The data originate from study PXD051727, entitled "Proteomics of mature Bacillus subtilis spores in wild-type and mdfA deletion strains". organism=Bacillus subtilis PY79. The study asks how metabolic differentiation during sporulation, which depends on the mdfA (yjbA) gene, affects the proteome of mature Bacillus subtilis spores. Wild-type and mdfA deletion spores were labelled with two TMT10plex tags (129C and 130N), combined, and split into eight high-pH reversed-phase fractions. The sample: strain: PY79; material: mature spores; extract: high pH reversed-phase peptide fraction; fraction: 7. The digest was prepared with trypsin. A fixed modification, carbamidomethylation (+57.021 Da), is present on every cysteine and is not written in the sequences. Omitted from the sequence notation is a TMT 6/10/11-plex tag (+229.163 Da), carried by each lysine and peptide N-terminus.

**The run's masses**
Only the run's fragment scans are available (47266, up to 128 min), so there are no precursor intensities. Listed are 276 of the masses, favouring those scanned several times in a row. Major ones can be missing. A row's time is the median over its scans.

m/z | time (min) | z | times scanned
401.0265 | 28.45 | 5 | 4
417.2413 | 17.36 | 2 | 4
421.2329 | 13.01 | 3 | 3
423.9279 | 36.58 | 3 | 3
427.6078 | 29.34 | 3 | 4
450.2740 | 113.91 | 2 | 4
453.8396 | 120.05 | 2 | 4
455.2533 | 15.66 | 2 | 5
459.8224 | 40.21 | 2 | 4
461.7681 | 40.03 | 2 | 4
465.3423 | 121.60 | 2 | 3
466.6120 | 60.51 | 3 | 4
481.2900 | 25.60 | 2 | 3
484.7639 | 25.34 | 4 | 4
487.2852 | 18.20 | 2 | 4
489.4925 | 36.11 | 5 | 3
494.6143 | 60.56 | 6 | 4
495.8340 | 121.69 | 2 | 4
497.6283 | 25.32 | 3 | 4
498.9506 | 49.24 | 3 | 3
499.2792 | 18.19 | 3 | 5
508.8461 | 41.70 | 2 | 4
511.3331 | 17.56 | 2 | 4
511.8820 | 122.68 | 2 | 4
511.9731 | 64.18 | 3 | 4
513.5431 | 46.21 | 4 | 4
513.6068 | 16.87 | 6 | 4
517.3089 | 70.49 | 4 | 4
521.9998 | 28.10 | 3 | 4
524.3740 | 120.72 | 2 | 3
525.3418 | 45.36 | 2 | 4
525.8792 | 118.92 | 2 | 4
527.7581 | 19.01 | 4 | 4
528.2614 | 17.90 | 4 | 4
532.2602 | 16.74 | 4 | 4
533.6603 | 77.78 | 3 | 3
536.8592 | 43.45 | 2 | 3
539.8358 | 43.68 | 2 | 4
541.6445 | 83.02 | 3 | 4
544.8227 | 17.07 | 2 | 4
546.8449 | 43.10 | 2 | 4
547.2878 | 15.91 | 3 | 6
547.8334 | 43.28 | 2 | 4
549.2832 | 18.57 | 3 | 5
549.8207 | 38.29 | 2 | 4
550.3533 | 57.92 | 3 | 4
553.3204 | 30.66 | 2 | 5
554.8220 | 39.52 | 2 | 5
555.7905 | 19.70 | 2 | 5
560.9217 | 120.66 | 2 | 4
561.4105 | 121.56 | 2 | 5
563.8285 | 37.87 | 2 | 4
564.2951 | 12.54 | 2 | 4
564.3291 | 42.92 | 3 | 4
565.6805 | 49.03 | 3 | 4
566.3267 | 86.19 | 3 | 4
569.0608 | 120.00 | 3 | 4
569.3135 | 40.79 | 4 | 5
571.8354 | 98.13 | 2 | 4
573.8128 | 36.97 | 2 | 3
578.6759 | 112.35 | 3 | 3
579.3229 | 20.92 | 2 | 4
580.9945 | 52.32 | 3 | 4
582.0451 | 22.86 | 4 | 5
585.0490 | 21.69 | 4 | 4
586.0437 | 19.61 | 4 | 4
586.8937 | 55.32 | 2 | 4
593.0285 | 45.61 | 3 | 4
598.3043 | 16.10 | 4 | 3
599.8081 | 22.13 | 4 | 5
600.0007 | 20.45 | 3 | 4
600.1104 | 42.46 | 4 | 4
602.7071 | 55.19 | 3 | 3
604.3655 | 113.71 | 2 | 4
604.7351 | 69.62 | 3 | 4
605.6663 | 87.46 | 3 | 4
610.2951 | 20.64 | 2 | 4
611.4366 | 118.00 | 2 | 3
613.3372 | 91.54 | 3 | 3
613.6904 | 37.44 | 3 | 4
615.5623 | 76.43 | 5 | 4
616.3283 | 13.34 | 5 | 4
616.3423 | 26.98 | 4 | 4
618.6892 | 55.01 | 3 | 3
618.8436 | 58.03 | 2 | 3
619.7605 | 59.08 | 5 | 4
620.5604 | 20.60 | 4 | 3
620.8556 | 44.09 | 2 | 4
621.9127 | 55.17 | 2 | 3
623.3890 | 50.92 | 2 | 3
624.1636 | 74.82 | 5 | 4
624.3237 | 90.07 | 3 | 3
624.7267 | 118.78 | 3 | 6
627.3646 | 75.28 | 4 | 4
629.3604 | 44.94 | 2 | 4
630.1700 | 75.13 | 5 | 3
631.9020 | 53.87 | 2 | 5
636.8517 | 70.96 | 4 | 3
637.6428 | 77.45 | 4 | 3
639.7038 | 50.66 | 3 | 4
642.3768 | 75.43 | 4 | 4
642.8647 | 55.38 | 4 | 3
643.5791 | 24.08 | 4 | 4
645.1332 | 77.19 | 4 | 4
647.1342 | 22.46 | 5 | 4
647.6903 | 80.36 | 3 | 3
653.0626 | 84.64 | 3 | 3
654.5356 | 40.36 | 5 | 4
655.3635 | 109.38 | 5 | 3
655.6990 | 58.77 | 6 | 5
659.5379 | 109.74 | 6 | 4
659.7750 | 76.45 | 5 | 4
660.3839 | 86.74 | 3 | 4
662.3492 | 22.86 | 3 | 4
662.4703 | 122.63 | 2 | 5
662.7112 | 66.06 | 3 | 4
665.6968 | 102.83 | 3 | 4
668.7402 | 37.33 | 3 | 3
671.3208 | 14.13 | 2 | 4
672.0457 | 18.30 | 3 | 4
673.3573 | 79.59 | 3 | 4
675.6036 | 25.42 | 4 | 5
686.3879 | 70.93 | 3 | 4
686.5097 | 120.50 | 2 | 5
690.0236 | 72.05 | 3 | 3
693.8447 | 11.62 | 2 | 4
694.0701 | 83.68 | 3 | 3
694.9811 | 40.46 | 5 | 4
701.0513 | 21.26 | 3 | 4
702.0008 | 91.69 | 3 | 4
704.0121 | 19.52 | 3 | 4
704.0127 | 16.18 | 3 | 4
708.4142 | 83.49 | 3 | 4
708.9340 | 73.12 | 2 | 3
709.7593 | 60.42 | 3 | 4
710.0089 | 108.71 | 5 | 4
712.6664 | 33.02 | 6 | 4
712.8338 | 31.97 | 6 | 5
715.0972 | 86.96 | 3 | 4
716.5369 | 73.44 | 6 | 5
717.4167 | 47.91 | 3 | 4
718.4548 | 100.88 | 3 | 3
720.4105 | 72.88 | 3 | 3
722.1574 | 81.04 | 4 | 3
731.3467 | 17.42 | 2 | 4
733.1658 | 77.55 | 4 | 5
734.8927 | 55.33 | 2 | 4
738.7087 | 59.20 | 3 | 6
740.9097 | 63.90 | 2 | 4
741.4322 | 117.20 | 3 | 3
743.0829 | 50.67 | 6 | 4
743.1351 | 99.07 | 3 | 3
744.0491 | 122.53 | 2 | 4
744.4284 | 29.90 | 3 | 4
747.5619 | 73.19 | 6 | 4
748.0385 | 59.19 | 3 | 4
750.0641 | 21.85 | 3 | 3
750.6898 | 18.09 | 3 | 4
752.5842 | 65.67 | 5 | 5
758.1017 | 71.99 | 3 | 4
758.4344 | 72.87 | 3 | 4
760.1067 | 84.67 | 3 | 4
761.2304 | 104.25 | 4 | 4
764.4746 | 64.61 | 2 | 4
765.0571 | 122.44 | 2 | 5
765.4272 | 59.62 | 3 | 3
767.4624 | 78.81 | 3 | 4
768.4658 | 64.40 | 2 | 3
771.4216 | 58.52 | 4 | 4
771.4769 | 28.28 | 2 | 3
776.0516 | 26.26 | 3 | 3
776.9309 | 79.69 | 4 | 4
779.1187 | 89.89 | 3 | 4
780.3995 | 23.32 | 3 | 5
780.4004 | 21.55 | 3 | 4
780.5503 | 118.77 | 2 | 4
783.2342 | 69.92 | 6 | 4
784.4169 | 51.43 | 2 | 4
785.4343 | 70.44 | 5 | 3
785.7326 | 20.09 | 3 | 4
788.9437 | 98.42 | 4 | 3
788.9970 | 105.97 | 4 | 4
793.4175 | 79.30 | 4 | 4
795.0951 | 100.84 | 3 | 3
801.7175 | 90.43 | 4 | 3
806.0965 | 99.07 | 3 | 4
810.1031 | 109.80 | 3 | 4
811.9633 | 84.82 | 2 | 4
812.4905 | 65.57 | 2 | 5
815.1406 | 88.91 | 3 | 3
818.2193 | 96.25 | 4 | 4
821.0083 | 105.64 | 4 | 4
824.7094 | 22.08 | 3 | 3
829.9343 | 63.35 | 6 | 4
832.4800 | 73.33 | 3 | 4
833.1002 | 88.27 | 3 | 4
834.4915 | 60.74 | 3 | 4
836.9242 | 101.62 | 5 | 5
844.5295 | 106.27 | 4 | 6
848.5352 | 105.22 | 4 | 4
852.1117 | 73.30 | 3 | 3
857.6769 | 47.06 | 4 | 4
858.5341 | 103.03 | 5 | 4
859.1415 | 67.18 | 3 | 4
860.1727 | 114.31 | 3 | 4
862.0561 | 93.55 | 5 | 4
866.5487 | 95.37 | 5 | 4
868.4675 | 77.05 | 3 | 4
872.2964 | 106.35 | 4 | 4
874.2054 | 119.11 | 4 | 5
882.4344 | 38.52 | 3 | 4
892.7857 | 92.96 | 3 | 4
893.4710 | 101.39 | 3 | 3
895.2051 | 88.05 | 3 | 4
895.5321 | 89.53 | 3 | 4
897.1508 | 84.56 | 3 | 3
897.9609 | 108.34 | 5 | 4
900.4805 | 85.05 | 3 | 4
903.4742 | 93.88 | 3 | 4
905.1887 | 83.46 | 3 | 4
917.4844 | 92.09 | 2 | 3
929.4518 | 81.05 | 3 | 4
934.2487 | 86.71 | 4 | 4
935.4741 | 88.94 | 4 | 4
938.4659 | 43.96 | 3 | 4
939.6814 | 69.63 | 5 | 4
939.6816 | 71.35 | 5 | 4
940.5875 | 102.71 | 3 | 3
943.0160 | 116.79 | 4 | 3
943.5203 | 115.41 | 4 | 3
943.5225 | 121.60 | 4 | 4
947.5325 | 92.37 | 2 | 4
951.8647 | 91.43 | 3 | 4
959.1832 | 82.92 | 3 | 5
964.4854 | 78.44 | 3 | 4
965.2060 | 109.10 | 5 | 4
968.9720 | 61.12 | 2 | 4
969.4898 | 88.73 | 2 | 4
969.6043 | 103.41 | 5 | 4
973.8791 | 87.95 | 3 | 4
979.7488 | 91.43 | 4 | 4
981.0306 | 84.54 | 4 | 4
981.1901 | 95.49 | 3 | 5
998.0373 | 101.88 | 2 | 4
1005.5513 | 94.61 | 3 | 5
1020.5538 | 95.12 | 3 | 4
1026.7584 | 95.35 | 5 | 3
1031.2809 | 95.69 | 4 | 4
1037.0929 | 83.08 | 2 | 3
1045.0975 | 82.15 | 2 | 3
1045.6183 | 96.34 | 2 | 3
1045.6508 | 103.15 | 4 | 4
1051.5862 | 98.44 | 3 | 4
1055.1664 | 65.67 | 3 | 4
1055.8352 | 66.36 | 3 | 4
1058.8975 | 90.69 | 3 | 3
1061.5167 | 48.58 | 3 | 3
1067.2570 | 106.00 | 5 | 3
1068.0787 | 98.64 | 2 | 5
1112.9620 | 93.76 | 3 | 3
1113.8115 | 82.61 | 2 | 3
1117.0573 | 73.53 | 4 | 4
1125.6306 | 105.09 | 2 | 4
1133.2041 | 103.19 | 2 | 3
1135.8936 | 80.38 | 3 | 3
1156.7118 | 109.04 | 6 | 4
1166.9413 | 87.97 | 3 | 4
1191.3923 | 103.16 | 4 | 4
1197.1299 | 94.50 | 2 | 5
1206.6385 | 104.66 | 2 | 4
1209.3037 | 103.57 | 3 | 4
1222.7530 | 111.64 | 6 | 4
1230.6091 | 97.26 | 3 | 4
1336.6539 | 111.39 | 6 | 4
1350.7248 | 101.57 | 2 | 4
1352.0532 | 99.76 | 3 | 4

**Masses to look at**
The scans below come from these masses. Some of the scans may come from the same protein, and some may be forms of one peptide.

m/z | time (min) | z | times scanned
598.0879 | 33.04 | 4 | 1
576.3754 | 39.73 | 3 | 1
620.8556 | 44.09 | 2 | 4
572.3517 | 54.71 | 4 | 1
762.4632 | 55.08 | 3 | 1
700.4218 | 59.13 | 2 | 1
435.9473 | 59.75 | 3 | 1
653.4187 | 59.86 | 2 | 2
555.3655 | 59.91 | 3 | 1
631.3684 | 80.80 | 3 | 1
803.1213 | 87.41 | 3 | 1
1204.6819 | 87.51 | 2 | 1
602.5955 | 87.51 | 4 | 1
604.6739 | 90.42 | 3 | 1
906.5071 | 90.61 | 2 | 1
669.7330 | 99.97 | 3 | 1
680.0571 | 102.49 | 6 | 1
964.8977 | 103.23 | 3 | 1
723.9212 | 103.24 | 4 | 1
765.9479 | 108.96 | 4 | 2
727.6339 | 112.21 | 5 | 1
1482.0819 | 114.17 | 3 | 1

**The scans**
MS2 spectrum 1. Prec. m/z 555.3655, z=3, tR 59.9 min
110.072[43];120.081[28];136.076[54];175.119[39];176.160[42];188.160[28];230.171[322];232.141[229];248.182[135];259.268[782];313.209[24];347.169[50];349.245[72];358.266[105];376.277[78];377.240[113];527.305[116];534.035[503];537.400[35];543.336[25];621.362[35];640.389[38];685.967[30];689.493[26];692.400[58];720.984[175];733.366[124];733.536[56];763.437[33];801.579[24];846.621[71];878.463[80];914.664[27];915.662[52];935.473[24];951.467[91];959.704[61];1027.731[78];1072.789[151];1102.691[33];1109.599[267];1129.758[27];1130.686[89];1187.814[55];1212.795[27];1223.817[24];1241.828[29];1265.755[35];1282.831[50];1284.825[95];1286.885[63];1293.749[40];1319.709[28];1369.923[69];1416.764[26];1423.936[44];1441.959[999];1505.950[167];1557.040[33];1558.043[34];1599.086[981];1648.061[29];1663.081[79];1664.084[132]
Candidate peptides: {"M(+15.99)VDIIIKK selected as M+1": 0.90}
Ions assigned: 230.171 whole tag | 358.266 y1-H2O | 376.277 y1 | 527.305 b3-CH4SO | 640.389 b4-CH4SO | 733.536 y2 | 846.621 y3 | 959.704 y4 | 1072.789 y5 | 1187.814 y6 | 1223.817 b7-CH4SO | 1286.885 y7 | 1663.081 p | 1664.084 p 13C

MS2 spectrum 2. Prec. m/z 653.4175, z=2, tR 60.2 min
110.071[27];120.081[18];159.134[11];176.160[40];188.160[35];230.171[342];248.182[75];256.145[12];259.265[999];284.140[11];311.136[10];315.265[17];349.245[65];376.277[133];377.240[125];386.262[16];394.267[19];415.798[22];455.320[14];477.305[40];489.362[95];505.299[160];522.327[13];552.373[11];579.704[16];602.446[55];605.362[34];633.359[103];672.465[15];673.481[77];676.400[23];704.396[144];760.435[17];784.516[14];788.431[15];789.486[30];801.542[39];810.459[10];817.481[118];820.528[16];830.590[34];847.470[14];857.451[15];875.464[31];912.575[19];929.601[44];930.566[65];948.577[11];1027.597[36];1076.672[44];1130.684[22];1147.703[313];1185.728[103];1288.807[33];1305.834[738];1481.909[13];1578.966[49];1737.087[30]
Candidate peptides: {"FQQAILK": 0.99}
Ions assigned: 120.081 imm(F) | 230.171 whole tag | 349.245 a1 | 376.277 y1 | 377.240 b1 | 477.305 a2 | 489.362 y2 | 505.299 b2 | 602.446 y3 | 605.362 a3 | 633.359 b3 | 673.481 y4 | 676.400 a4 | 704.396 b4 | 784.516 y5-NH3 | 789.486 a5 | 801.542 y5 | 817.481 b5 | 912.575 y6-NH3 | 929.601 y6 | 930.566 b6 | 1305.834 p

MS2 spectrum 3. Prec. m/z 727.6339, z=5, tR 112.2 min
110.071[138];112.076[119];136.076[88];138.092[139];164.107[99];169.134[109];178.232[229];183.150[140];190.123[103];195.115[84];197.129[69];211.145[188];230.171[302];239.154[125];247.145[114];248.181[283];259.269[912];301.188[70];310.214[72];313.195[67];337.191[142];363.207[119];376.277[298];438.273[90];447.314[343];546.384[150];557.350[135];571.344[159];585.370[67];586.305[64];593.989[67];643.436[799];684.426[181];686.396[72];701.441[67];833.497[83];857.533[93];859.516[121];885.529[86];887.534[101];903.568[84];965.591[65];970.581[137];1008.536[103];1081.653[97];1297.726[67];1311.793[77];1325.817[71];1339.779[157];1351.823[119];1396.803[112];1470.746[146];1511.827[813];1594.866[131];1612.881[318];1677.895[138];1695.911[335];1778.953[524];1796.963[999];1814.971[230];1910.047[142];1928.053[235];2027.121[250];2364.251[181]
Candidate peptides: {"VDKHSTGGVGDTTTLVLAPLVAALDVPVAK selected as M+2": 0.90}
Ions assigned: 110.071 imm(H) | 169.134 int VP-CO | 183.150 int PL-CO | 197.129 int VP | 211.145 int PL | 230.171 whole tag | 310.214 int PLV | 376.277 y1 | 447.314 y2 | 546.384 y3 | 643.436 y4 | 857.533 y6 | 1339.779 b9 | 1396.803 b10 | 1511.827 b11 | 1594.866 b12-H2O | 1612.881 b12 | 1695.911 b13-H2O | 1796.963 b14-H2O | 1814.971 b14 | 1910.047 b15-H2O | 1928.053 b15 | 2027.121 b16

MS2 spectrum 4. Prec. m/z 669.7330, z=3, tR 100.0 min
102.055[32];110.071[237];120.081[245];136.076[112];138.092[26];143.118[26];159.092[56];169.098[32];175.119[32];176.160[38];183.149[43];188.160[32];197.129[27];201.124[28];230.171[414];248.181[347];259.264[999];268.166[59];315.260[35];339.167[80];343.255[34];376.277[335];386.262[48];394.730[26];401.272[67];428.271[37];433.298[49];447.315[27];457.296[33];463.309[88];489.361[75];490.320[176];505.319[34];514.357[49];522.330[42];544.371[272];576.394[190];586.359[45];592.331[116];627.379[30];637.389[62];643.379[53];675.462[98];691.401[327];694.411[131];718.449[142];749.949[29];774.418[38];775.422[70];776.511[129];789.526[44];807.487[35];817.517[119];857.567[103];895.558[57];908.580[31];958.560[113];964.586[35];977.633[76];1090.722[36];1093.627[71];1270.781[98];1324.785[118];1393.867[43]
Candidate peptides: {"ASGFVPIGLELGFGGK": 0.90}
Ions assigned: 102.055 imm(E) | 120.081 imm(F) | 230.171 whole tag | 268.166 int PIG | 376.277 y1 | 433.298 y2 | 490.320 y3 | 592.331 b4 | 637.389 y4 | 691.401 b5 | 694.411 y5 | 958.560 b8

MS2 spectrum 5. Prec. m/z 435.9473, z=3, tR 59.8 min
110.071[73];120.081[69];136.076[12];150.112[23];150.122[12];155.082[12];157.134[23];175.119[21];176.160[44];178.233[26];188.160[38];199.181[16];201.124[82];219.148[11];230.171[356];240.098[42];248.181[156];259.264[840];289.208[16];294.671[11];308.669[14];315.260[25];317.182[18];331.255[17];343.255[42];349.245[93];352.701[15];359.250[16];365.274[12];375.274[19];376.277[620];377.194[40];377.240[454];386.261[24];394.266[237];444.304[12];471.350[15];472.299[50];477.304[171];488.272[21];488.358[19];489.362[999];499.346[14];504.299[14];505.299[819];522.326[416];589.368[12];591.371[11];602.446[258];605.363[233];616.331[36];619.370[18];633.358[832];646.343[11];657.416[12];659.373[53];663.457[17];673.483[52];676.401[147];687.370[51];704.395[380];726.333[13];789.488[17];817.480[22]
Same neutral mass as scan 2, in a different charge state and at about the same time. The peaks in common include that scan's b2, b3, b4, b5, y1, y2, y3 and y4.
Candidate peptides: {"FQQAILK": 0.99}
Ions assigned: 120.081 imm(F) | 230.171 whole tag | 349.245 a1 | 359.250 y1-NH3 | 376.277 y1 | 377.240 b1 | 471.350 y2-H2O | 477.304 a2 | 488.272 b2-NH3 | 489.362 y2 | 505.299 b2 | 602.446 y3 | 605.363 a3 | 616.331 b3-NH3 | 633.358 b3 | 673.483 y4 | 676.401 a4 | 687.370 b4-NH3 | 704.395 b4 | 789.488 a5 | 817.480 b5

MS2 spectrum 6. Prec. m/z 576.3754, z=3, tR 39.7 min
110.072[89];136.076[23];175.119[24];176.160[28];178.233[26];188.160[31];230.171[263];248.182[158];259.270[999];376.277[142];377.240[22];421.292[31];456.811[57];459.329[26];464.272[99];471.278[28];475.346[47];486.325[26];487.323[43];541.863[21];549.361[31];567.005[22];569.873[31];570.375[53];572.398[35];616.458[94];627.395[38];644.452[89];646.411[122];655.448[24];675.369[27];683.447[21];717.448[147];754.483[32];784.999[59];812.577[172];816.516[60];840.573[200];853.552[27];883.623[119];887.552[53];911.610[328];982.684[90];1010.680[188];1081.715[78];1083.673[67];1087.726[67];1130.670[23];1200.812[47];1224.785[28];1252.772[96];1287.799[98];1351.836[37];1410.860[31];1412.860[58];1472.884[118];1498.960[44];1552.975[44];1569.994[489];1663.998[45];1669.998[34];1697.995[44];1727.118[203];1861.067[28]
Candidate peptides: {"GKPVAVAGNVK": 0.99}
Ions assigned: 230.171 whole tag | 376.277 y1 | 475.346 y2 | 569.873 b8++ | 570.375 p-H2O+++ | 616.458 a2 | 644.452 b2 | 646.411 y4 | 717.448 y5 | 812.577 a4 | 816.516 y6 | 840.573 b4 | 887.552 y7 | 911.610 b5 | 982.684 a6 | 1010.680 b6 | 1081.715 b7 | 1083.673 y9 | 1224.785 a9 | 1252.772 b9 | 1727.118 p

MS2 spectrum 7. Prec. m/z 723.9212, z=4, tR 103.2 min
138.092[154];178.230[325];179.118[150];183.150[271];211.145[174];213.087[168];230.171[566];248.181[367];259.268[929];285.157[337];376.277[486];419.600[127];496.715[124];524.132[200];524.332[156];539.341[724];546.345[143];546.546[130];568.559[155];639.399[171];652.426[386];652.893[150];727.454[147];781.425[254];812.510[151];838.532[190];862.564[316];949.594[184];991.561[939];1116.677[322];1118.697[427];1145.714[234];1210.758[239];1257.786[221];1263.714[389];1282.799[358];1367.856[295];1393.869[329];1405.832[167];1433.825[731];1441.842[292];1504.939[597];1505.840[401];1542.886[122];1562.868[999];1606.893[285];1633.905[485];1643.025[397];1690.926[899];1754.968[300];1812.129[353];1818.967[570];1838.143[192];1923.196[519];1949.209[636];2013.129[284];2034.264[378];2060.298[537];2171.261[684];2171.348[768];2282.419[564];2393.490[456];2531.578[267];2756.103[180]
Candidate peptides: {"RQAVVYLGM(+15.99)IETPDVLPLLYK": 0.90}
Ions assigned: 230.171 whole tag | 376.277 y1 | 539.341 y2 | 652.426 y3 | 862.564 y5 | 1116.677 b8 | 1263.714 b9 | 1441.842 b11-CH4SO | 1505.840 b11 | 1542.886 b12-CH4SO | 1606.893 b12 | 1754.968 b14-CH4SO | 1818.967 b14 | 2013.129 b16-H2O

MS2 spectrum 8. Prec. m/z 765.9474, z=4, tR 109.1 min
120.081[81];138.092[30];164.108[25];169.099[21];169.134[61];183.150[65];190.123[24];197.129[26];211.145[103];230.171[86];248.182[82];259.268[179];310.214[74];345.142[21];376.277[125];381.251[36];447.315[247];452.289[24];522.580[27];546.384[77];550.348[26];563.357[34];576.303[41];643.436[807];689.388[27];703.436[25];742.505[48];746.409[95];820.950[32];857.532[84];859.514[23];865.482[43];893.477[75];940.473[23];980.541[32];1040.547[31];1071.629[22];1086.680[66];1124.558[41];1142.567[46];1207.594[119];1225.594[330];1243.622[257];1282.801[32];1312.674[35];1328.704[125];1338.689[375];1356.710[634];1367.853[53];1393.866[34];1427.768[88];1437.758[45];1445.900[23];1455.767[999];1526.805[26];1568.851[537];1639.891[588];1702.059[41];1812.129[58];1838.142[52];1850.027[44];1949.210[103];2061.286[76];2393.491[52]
Candidate peptides: {"HSTGGVGDTTTLVLAPLVAALDVPVAK": 0.99}
Ions assigned: 169.099 int AP | 169.134 int VP-CO | 183.150 int PL-CO | 197.129 int VP | 211.145 int PL | 230.171 whole tag | 310.214 int PLV | 376.277 y1 | 381.251 int VLAP | 447.315 y2 | 452.289 int PLVAA | 546.384 y3 | 643.436 y4 | 742.505 y5 | 857.532 y6 | 940.473 b8 | 1124.558 b10-H2O | 1142.567 b10 | 1243.622 b11 | 1328.704 a12 | 1338.689 b12-H2O | 1356.710 b12 | 1427.768 a13 | 1437.758 b13-H2O | 1455.767 b13 | 1568.851 b14 | 1639.891 b15 | 1850.027 b17

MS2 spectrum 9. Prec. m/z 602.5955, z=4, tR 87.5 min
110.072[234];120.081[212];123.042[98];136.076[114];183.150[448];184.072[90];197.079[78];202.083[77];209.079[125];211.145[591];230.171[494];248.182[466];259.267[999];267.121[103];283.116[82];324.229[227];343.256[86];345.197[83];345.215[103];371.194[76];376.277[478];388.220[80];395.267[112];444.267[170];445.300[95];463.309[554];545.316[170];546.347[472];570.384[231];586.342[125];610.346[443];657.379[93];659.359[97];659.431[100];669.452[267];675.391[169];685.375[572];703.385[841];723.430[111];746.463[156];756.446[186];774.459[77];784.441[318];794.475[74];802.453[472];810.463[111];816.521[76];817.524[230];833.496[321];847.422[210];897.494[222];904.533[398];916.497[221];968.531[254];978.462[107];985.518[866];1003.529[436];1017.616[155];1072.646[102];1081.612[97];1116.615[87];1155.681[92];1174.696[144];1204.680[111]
Candidate peptides: {"DVTGTVNSIPLIASSIM(+15.99)SK": 0.99}
Ions assigned: 183.150 int IP-CO | 184.072 int NS-H2O | 202.083 int NS | 211.145 int IP | 230.171 whole tag | 324.229 int IPL | 345.197 b1 | 376.277 y1 | 395.267 int PLIA | 444.267 b2 | 445.300 y2-H2O | 463.309 y2 | 545.316 b3 | 546.347 y3-CH4SO | 610.346 y3 | 659.431 y4-CH4SO | 675.391 a5 | 685.375 b5-H2O | 703.385 b5 | 723.430 y4 | 746.463 y5-CH4SO | 774.459 a6 | 784.441 b6-H2O | 802.453 b6 | 810.463 y5 | 833.496 y6-CH4SO | 897.494 y6 | 904.533 y7-CH4SO | 916.497 b7 | 968.531 y7 | 985.518 b8-H2O | 1003.529 b8 | 1017.616 y8-CH4SO | 1081.612 y8 | 1116.615 b9

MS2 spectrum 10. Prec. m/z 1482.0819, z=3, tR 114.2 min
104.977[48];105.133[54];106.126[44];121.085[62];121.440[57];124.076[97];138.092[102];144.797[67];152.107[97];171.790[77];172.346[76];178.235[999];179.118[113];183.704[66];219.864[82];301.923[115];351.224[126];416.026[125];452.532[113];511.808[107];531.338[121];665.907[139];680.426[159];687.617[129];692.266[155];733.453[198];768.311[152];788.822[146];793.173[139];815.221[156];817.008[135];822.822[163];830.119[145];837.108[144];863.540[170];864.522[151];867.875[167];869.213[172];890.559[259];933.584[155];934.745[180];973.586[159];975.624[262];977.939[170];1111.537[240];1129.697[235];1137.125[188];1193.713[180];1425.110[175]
Candidate peptides: unassigned

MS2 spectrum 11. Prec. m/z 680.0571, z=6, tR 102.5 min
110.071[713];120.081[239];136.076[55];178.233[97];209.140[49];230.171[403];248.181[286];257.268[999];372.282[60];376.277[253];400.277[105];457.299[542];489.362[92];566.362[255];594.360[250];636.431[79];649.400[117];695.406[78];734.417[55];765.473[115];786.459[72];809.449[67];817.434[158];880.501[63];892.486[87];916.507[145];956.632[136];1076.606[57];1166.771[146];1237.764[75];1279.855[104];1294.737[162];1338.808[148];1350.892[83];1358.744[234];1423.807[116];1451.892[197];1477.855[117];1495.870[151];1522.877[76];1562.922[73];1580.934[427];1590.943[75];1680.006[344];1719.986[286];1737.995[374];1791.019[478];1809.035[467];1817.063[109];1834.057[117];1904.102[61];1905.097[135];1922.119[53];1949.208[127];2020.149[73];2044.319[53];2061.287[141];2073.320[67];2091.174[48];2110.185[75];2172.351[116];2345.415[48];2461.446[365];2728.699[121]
Candidate peptides: {"GLGHTGGTIDKLEAIMGFHVELTKDEFIK selected as M+2": 0.99}
Ions assigned: 110.071 imm(H) | 120.081 imm(F) | 230.171 whole tag | 372.282 a2 | 376.277 y1 | 400.277 b2 | 457.299 b3 | 489.362 y2 | 566.362 a4 | 594.360 b4 | 636.431 y3 | 695.406 b5 | 734.417 b6-H2O | 765.473 y4 | 809.449 b7 | 880.501 y5 | 892.486 b8-H2O | 1076.606 y14++ | 1237.764 y6 | 1338.808 y7 | 1451.892 y8 | 1477.855 b11-H2O | 1495.870 b11 | 1562.922 y9-H2O | 1580.934 y9 | 1590.943 b12-H2O | 1680.006 y10 | 1719.986 b13-H2O | 1737.995 b13 | 1791.019 b14-H2O | 1809.035 b14 | 1817.063 y11 | 1904.102 b15-H2O | 1905.097 b15-NH3 | 1922.119 b15 | 2110.185 b17

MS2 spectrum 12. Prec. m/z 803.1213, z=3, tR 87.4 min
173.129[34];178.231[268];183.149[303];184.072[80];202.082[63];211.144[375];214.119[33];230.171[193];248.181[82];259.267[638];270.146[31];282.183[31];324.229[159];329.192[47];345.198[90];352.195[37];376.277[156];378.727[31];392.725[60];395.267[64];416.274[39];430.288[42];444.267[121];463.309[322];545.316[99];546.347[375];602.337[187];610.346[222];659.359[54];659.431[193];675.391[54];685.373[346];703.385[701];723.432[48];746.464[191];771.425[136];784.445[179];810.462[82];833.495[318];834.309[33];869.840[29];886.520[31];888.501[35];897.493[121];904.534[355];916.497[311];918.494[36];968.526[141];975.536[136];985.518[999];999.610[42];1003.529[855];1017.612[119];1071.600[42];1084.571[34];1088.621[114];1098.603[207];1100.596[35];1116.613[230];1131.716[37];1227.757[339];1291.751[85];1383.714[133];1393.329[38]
The same neutral mass as scan 9, in a different charge state and at about the same time. The peaks in common include scan 9's b9, y1, y2, y3, y4, y5, y6 and y7.
Candidate peptides: {"DVTGTVNSIPLIASSIM(+15.99)SK": 0.99}
Ions assigned: 183.149 int IP-CO | 184.072 int NS-H2O | 202.082 int NS | 211.144 int IP | 214.119 int VN | 230.171 whole tag | 324.229 int IPL | 345.198 b1 | 376.277 y1 | 395.267 int PLIA | 416.274 a2 | 444.267 b2 | 463.309 y2 | 545.316 b3 | 546.347 y3-CH4SO | 602.337 b4 | 610.346 y3 | 659.431 y4-CH4SO | 675.391 a5 | 685.373 b5-H2O | 703.385 b5 | 723.432 y4 | 746.464 y5-CH4SO | 784.445 b6-H2O | 810.462 y5 | 833.495 y6-CH4SO | 888.501 a7 | 897.493 y6 | 904.534 y7-CH4SO | 916.497 b7 | 968.526 y7 | 975.536 a8 | 985.518 b8-H2O | 1003.529 b8 | 1017.612 y8-CH4SO | 1088.621 a9 | 1098.603 b9-H2O | 1116.613 b9 | 1227.757 y10-CH4SO | 1291.751 y10

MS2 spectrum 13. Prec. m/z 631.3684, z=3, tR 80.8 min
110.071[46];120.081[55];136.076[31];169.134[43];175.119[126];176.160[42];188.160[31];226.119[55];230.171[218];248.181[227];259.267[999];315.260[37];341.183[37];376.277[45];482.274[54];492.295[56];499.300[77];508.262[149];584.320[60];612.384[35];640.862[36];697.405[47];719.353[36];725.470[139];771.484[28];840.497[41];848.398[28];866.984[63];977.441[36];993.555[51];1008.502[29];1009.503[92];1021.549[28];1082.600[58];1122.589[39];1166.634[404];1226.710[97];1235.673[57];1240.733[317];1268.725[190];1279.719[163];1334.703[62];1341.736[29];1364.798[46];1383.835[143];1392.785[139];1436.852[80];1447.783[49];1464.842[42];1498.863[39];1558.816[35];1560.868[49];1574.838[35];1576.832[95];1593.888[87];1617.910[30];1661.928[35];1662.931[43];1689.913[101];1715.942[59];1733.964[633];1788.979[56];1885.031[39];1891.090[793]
Candidate peptides: {"YDWKDILPQVR selected as M+1": 0.99}
Ions assigned: 136.076 imm(Y) | 175.119 y1 | 230.171 whole tag | 482.274 y4-NH3 | 499.300 y4 | 508.262 b2 | 612.384 y5 | 725.470 y6 | 840.497 y7 | 1166.634 b5 | 1279.719 b6 | 1364.798 a7 | 1383.835 y9 | 1392.785 b7 | 1498.863 y10 | 1617.910 b9 | 1891.090 p

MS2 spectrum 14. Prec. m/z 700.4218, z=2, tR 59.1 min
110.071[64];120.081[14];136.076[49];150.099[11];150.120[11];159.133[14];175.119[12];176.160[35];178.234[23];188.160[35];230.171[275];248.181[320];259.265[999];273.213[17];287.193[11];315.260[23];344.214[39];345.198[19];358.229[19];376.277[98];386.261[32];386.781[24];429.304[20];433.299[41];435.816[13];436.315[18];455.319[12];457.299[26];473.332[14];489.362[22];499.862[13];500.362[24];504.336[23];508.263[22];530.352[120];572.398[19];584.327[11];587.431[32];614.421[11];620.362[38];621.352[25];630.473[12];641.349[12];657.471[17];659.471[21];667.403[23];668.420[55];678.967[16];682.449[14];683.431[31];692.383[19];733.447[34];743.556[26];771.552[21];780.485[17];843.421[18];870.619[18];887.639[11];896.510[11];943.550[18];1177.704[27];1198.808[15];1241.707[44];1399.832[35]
Candidate peptides: {"NIYLYAGK": 0.90}
Ions assigned: 136.076 imm(Y) | 230.171 whole tag | 344.214 b1 | 376.277 y1 | 429.304 a2 | 433.299 y2 | 457.299 b2 | 504.336 y3 | 620.362 b3 | 667.403 y4 | 733.447 b4 | 780.485 y5 | 896.510 b5 | 943.550 y6 | 1399.832 p

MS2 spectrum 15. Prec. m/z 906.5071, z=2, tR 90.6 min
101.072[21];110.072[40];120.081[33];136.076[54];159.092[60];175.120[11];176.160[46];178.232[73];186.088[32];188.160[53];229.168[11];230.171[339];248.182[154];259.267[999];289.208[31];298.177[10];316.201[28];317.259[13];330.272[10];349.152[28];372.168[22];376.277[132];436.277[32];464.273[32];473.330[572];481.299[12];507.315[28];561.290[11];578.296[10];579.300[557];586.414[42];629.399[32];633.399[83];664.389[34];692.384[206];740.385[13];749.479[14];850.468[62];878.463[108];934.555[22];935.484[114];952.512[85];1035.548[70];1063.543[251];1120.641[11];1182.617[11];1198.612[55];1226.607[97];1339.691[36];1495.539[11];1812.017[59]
Candidate peptides: {"SFDLWGQYIPK": 0.99}
Ions assigned: 101.072 imm(Q) | 120.081 imm(F) | 136.076 imm(Y) | 159.092 imm(W) | 186.088 int GQ | 230.171 whole tag | 289.208 a1 | 349.152 int GQY | 372.168 int WGQ | 376.277 y1 | 436.277 a2 | 464.273 b2 | 473.330 y2 | 561.290 b3-H2O | 579.300 b3 | 586.414 y3 | 664.389 a4 | 692.384 b4 | 749.479 y4 | 850.468 a5 | 878.463 b5 | 934.555 y6 | 935.484 b6 | 1035.548 a7 | 1063.543 b7 | 1120.641 y7 | 1198.612 a8 | 1226.607 b8 | 1339.691 b9 | 1812.017 p

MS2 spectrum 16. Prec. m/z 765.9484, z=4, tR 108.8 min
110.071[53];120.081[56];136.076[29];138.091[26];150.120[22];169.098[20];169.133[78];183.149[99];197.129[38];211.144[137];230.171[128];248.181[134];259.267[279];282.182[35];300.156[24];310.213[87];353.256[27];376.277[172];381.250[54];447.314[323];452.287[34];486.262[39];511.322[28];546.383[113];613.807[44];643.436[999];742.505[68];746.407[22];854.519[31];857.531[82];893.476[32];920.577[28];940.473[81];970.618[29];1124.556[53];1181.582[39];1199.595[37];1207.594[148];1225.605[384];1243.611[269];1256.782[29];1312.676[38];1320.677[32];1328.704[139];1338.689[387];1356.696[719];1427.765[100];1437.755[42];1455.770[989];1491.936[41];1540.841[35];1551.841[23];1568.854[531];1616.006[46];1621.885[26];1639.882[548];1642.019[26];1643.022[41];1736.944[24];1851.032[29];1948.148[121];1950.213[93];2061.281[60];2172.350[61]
Same precursor as scan 8 and at about the same time. The peaks in common include that scan's b14, b15, y1, y2, y3, y4, y5 and y6.
Candidate peptides: {"HSTGGVGDTTTLVLAPLVAALDVPVAK": 0.99}
Ions assigned: 110.071 imm(H) | 169.098 int AP | 169.133 int VP-CO | 183.149 int PL-CO | 197.129 int VP | 211.144 int PL | 230.171 whole tag | 282.182 int LAP | 300.156 int ALD | 310.213 int PLV | 376.277 y1 | 381.250 int VLAP | 447.314 y2 | 452.287 int PLVAA | 546.383 y3 | 643.436 y4 | 742.505 y5 | 857.531 y6 | 940.473 b8 | 970.618 y7 | 1124.556 b10-H2O | 1225.605 b11-H2O | 1243.611 b11 | 1328.704 a12 | 1338.689 b12-H2O | 1356.696 b12 | 1427.765 a13 | 1437.755 b13-H2O | 1455.770 b13 | 1568.854 b14 | 1621.885 b15-H2O | 1639.882 b15 | 1736.944 b16

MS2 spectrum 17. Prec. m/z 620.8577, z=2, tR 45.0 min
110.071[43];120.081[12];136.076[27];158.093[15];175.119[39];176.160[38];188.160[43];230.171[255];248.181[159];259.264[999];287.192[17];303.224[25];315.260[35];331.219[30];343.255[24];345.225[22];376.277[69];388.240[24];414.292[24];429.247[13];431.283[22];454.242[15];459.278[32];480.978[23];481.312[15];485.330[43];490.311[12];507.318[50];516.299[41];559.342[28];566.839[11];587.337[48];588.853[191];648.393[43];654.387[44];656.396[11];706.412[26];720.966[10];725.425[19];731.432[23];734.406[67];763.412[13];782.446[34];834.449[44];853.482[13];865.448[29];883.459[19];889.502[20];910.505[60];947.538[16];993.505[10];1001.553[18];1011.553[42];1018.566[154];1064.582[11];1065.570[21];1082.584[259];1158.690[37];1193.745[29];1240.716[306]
Candidate peptides: {"TGAGAFMK": 0.99}
Ions assigned: 120.081 imm(F) | 230.171 whole tag | 303.224 a1 | 331.219 b1 | 376.277 y1 | 388.240 b2 | 431.283 a3 | 459.278 b3 | 507.318 y2 | 516.299 b4 | 559.342 a5 | 587.337 b5 | 654.387 y3 | 706.412 a6 | 725.425 y4 | 734.406 b6 | 782.446 y5 | 853.482 y6 | 865.448 b7 | 910.505 y7 | 1240.716 p

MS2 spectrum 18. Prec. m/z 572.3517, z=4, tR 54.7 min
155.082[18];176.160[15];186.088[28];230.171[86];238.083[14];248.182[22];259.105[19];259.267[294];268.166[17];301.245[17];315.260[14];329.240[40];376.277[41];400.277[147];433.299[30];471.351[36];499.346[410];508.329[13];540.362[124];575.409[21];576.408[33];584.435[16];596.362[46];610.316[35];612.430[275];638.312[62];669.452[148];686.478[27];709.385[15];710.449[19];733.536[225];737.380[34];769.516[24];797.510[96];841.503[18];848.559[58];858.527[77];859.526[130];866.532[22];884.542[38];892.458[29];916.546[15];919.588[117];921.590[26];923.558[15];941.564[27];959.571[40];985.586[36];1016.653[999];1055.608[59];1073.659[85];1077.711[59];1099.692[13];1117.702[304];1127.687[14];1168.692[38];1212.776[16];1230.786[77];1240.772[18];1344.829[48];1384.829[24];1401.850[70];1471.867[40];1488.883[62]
Candidate peptides: {"VAVIGQSGNLTPADKK selected as M+1": 0.99}
Ions assigned: 186.088 int GQ | 230.171 whole tag | 259.105 int SGN | 301.245 a1 | 329.240 b1 | 376.277 y1 | 400.277 b2 | 471.351 a3 | 499.346 b3 | 584.435 a4 | 612.430 b4 | 669.452 b5 | 733.536 y2 | 769.516 a6 | 797.510 b6 | 848.559 y3 | 866.532 b7-H2O | 884.542 b7 | 923.558 b8-H2O | 941.564 b8 | 1016.653 y5 | 1055.608 b9 | 1099.692 y6-H2O | 1117.702 y6 | 1168.692 b10 | 1212.776 y7-H2O | 1230.786 y7 | 1344.829 y8 | 1384.829 y9-NH3 | 1401.850 y9 | 1471.867 y10-NH3 | 1488.883 y10

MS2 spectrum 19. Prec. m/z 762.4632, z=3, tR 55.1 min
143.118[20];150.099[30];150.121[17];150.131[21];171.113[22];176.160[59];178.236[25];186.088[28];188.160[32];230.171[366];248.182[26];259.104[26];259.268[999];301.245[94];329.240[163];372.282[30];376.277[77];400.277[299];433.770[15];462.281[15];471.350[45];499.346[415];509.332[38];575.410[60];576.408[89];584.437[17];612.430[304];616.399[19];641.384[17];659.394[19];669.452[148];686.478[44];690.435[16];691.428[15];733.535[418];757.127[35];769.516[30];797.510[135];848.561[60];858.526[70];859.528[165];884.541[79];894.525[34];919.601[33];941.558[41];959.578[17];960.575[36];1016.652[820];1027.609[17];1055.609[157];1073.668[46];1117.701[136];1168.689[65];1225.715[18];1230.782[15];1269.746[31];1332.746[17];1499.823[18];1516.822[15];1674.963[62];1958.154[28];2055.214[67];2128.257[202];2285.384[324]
Candidate peptides: {"VAVIGQSGNLTPADKK": 0.99}
Ions assigned: 143.118 int AV-CO | 171.113 int AV | 186.088 int GQ | 230.171 whole tag | 259.104 int SGN | 301.245 a1 | 329.240 b1 | 372.282 a2 | 376.277 y1 | 400.277 b2 | 471.350 a3 | 499.346 b3 | 584.437 a4 | 612.430 b4 | 641.384 int PADK | 669.452 b5 | 733.535 y2 | 769.516 a6 | 797.510 b6 | 848.561 y3 | 884.541 b7 | 919.601 y4 | 941.558 b8 | 1016.652 y5 | 1027.609 a9 | 1055.609 b9 | 1117.701 y6 | 1168.689 b10 | 1230.782 y7 | 1269.746 b11 | 2285.384 p

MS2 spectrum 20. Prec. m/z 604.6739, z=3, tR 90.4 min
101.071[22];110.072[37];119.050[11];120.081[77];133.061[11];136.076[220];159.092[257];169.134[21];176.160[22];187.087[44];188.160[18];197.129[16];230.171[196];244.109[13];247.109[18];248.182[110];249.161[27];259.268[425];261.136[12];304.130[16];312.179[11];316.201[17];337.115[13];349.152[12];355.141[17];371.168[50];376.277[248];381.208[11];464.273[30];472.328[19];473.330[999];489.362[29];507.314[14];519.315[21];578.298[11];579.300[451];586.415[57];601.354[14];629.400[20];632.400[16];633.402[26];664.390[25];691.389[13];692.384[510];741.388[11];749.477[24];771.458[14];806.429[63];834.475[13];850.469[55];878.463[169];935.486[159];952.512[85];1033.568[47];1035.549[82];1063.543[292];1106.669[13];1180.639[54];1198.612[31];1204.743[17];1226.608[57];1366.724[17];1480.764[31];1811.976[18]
The same neutral mass as scan 15, in a different charge state and at about the same time. Recurring here: scan 15's b5, b6, b7, b8, y1, y2, y3 and y4.
Candidate peptides: {"SFDLWGQYIPK": 0.99}
Ions assigned: 101.071 imm(Q) | 120.081 imm(F) | 136.076 imm(Y) | 159.092 imm(W) | 230.171 whole tag | 244.109 int WG | 349.152 int GQY | 376.277 y1 | 464.273 b2 | 473.330 y2 | 579.300 b3 | 586.415 y3 | 664.390 a4 | 692.384 b4 | 749.477 y4 | 850.469 a5 | 878.463 b5 | 935.486 b6 | 1035.549 a7 | 1063.543 b7 | 1198.612 a8 | 1226.608 b8

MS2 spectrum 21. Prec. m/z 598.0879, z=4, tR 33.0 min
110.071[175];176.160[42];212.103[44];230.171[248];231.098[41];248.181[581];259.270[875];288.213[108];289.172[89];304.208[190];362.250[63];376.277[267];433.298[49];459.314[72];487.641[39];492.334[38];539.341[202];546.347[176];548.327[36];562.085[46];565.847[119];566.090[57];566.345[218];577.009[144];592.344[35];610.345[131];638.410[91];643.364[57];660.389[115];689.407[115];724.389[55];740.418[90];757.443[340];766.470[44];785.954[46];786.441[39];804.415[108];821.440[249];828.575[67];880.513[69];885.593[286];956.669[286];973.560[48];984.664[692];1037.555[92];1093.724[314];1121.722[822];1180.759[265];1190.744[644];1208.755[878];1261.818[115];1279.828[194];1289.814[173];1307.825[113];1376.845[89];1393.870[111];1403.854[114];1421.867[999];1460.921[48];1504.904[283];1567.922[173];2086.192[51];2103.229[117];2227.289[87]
Candidate peptides: {"KQIGVHSVNM(+15.99)PNSM(+15.99)K": 0.99}
Ions assigned: 110.071 imm(H) | 212.103 int PN | 230.171 whole tag | 376.277 y1 | 459.314 y2-CH4SO | 546.347 y3-CH4SO | 610.345 y3 | 660.389 y4-CH4SO | 724.389 y4 | 757.443 y5-CH4SO | 804.415 y5-NH3 | 821.440 y5 | 828.575 b3 | 885.593 b4 | 956.669 a5 | 984.664 b5 | 1093.724 a6 | 1121.722 b6 | 1180.759 a7 | 1190.744 b7-H2O | 1208.755 b7 | 1279.828 a8 | 1289.814 b8-H2O | 1307.825 b8 | 1393.870 a9 | 1403.854 b9-H2O | 1421.867 b9 | 1504.904 b10-CH4SO

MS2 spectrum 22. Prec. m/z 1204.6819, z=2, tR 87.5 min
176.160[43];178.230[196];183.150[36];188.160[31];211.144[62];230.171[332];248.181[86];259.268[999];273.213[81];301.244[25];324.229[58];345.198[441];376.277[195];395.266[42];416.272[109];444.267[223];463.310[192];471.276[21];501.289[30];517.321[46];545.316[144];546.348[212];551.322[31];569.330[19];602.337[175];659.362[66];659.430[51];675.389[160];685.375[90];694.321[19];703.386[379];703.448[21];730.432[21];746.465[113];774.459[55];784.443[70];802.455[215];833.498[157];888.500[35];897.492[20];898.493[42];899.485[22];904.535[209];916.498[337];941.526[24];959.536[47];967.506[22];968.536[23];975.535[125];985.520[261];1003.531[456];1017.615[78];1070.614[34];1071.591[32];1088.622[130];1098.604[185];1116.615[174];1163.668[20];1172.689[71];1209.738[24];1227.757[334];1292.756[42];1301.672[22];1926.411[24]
Candidate peptides: {"DVTGTVNSIPLIASSIM(+15.99)SK selected as M+1": 0.99}
Ions assigned: 183.150 int IP-CO | 211.144 int IP | 230.171 whole tag | 324.229 int IPL | 345.198 b1 | 376.277 y1 | 395.266 int PLIA | 416.272 a2 | 444.267 b2 | 463.310 y2 | 517.321 a3 | 545.316 b3 | 546.348 y3-CH4SO | 569.330 int PLIASS | 602.337 b4 | 659.430 y4-CH4SO | 675.389 a5 | 685.375 b5-H2O | 703.386 b5 | 746.465 y5-CH4SO | 774.459 a6 | 784.443 b6-H2O | 802.455 b6 | 833.498 y6-CH4SO | 888.500 a7 | 897.492 y6 | 898.493 b7-H2O | 904.535 y7-CH4SO | 916.498 b7 | 968.536 y7 | 975.535 a8 | 985.520 b8-H2O | 1003.531 b8 | 1017.615 y8-CH4SO | 1088.622 a9 | 1098.604 b9-H2O | 1116.615 b9 | 1227.757 y10-CH4SO

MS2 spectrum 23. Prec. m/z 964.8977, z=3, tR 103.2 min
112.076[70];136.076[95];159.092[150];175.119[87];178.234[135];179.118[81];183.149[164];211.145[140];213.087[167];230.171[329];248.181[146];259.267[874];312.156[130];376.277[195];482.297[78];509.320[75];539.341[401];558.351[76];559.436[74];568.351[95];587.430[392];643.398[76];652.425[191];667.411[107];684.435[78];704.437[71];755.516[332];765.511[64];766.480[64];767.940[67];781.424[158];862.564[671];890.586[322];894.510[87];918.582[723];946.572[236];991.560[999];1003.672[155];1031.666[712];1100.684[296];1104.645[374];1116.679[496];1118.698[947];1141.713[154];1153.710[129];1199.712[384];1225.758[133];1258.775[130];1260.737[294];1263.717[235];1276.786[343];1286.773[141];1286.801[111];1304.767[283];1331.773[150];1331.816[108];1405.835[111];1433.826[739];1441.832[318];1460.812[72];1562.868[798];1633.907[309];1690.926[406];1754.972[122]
Same neutral mass as scan 7, in a different charge state and at about the same time. Shared peaks include scan 7's b8, b9, y1, y2, y3 and y5.
Candidate peptides: {"RQAVVYLGM(+15.99)IETPDVLPLLYK": 0.99}
Ions assigned: 136.076 imm(Y) | 230.171 whole tag | 376.277 y1 | 539.341 y2 | 652.425 y3 | 667.411 b4-NH3 | 684.435 b4 | 765.511 y4 | 766.480 b5-NH3 | 862.564 y5 | 918.582 a6 | 946.572 b6 | 1116.679 b8 | 1199.712 b9-CH4SO | 1263.717 b9 | 1286.801 y9 | 1754.972 b14-CH4SO

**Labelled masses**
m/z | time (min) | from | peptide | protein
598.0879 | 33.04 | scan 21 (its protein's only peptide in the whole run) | KQIGVHSVNM(+15.99)PNSM(+15.99)K | gerR (rests on one peptide)
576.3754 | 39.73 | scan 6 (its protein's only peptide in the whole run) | GKPVAVAGNVK | dinB1 (rests on one peptide)
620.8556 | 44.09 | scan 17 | TGAGAFMK | pdp
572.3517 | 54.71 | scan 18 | VAVIGQSGNLTPADKK selected as M+1 | pdp
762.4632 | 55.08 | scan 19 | VAVIGQSGNLTPADKK | pdp
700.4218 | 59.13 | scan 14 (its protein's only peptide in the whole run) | NIYLYAGK | rsbT (rests on one peptide)
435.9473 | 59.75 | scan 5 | FQQAILK | ypgR (or a close relative)
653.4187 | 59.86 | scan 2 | FQQAILK | ypgR (or a close relative)
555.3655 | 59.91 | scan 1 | M(+15.99)VDIIIKK selected as M+1 | pdp
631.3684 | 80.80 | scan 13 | YDWKDILPQVR selected as M+1 | ypgR
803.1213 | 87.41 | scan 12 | DVTGTVNSIPLIASSIM(+15.99)SK | pdp
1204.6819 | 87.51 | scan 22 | DVTGTVNSIPLIASSIM(+15.99)SK selected as M+1 | pdp
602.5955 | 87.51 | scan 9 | DVTGTVNSIPLIASSIM(+15.99)SK | pdp
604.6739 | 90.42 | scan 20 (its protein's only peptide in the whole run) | SFDLWGQYIPK | yyaP (rests on one peptide)
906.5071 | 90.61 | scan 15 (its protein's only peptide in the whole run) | SFDLWGQYIPK | yyaP (rests on one peptide)
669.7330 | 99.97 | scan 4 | ASGFVPIGLELGFGGK | addB
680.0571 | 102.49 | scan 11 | GLGHTGGTIDKLEAIMGFHVELTKDEFIK selected as M+2 | pdp
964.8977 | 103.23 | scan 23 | RQAVVYLGM(+15.99)IETPDVLPLLYK | ypgR
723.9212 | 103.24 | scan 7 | RQAVVYLGM(+15.99)IETPDVLPLLYK | ypgR
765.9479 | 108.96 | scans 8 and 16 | HSTGGVGDTTTLVLAPLVAALDVPVAK | pdp
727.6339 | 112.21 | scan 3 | VDKHSTGGVGDTTTLVLAPLVAALDVPVAK selected as M+2 | pdp
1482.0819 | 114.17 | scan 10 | unassigned | -

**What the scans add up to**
- Scans 1, 3, 8, 9, 11, 12, 16, 17, 18, 19 and 22: 7 peptides of Pyrimidine-nucleoside phosphorylase (pdp, P39142). These scans cover residues 3-10, 79-108, 113-141, 148-163, 169-187 and 202-209 of its 433 residues.
- Scans 2, 5, 7, 13 and 23: 3 peptides of Uncharacterized protein YpgR (ypgR, P54169). These scans cover residues 70-80, 135-141 and 253-273 of its 377 residues. 1 of the peptides could also come from a close relative.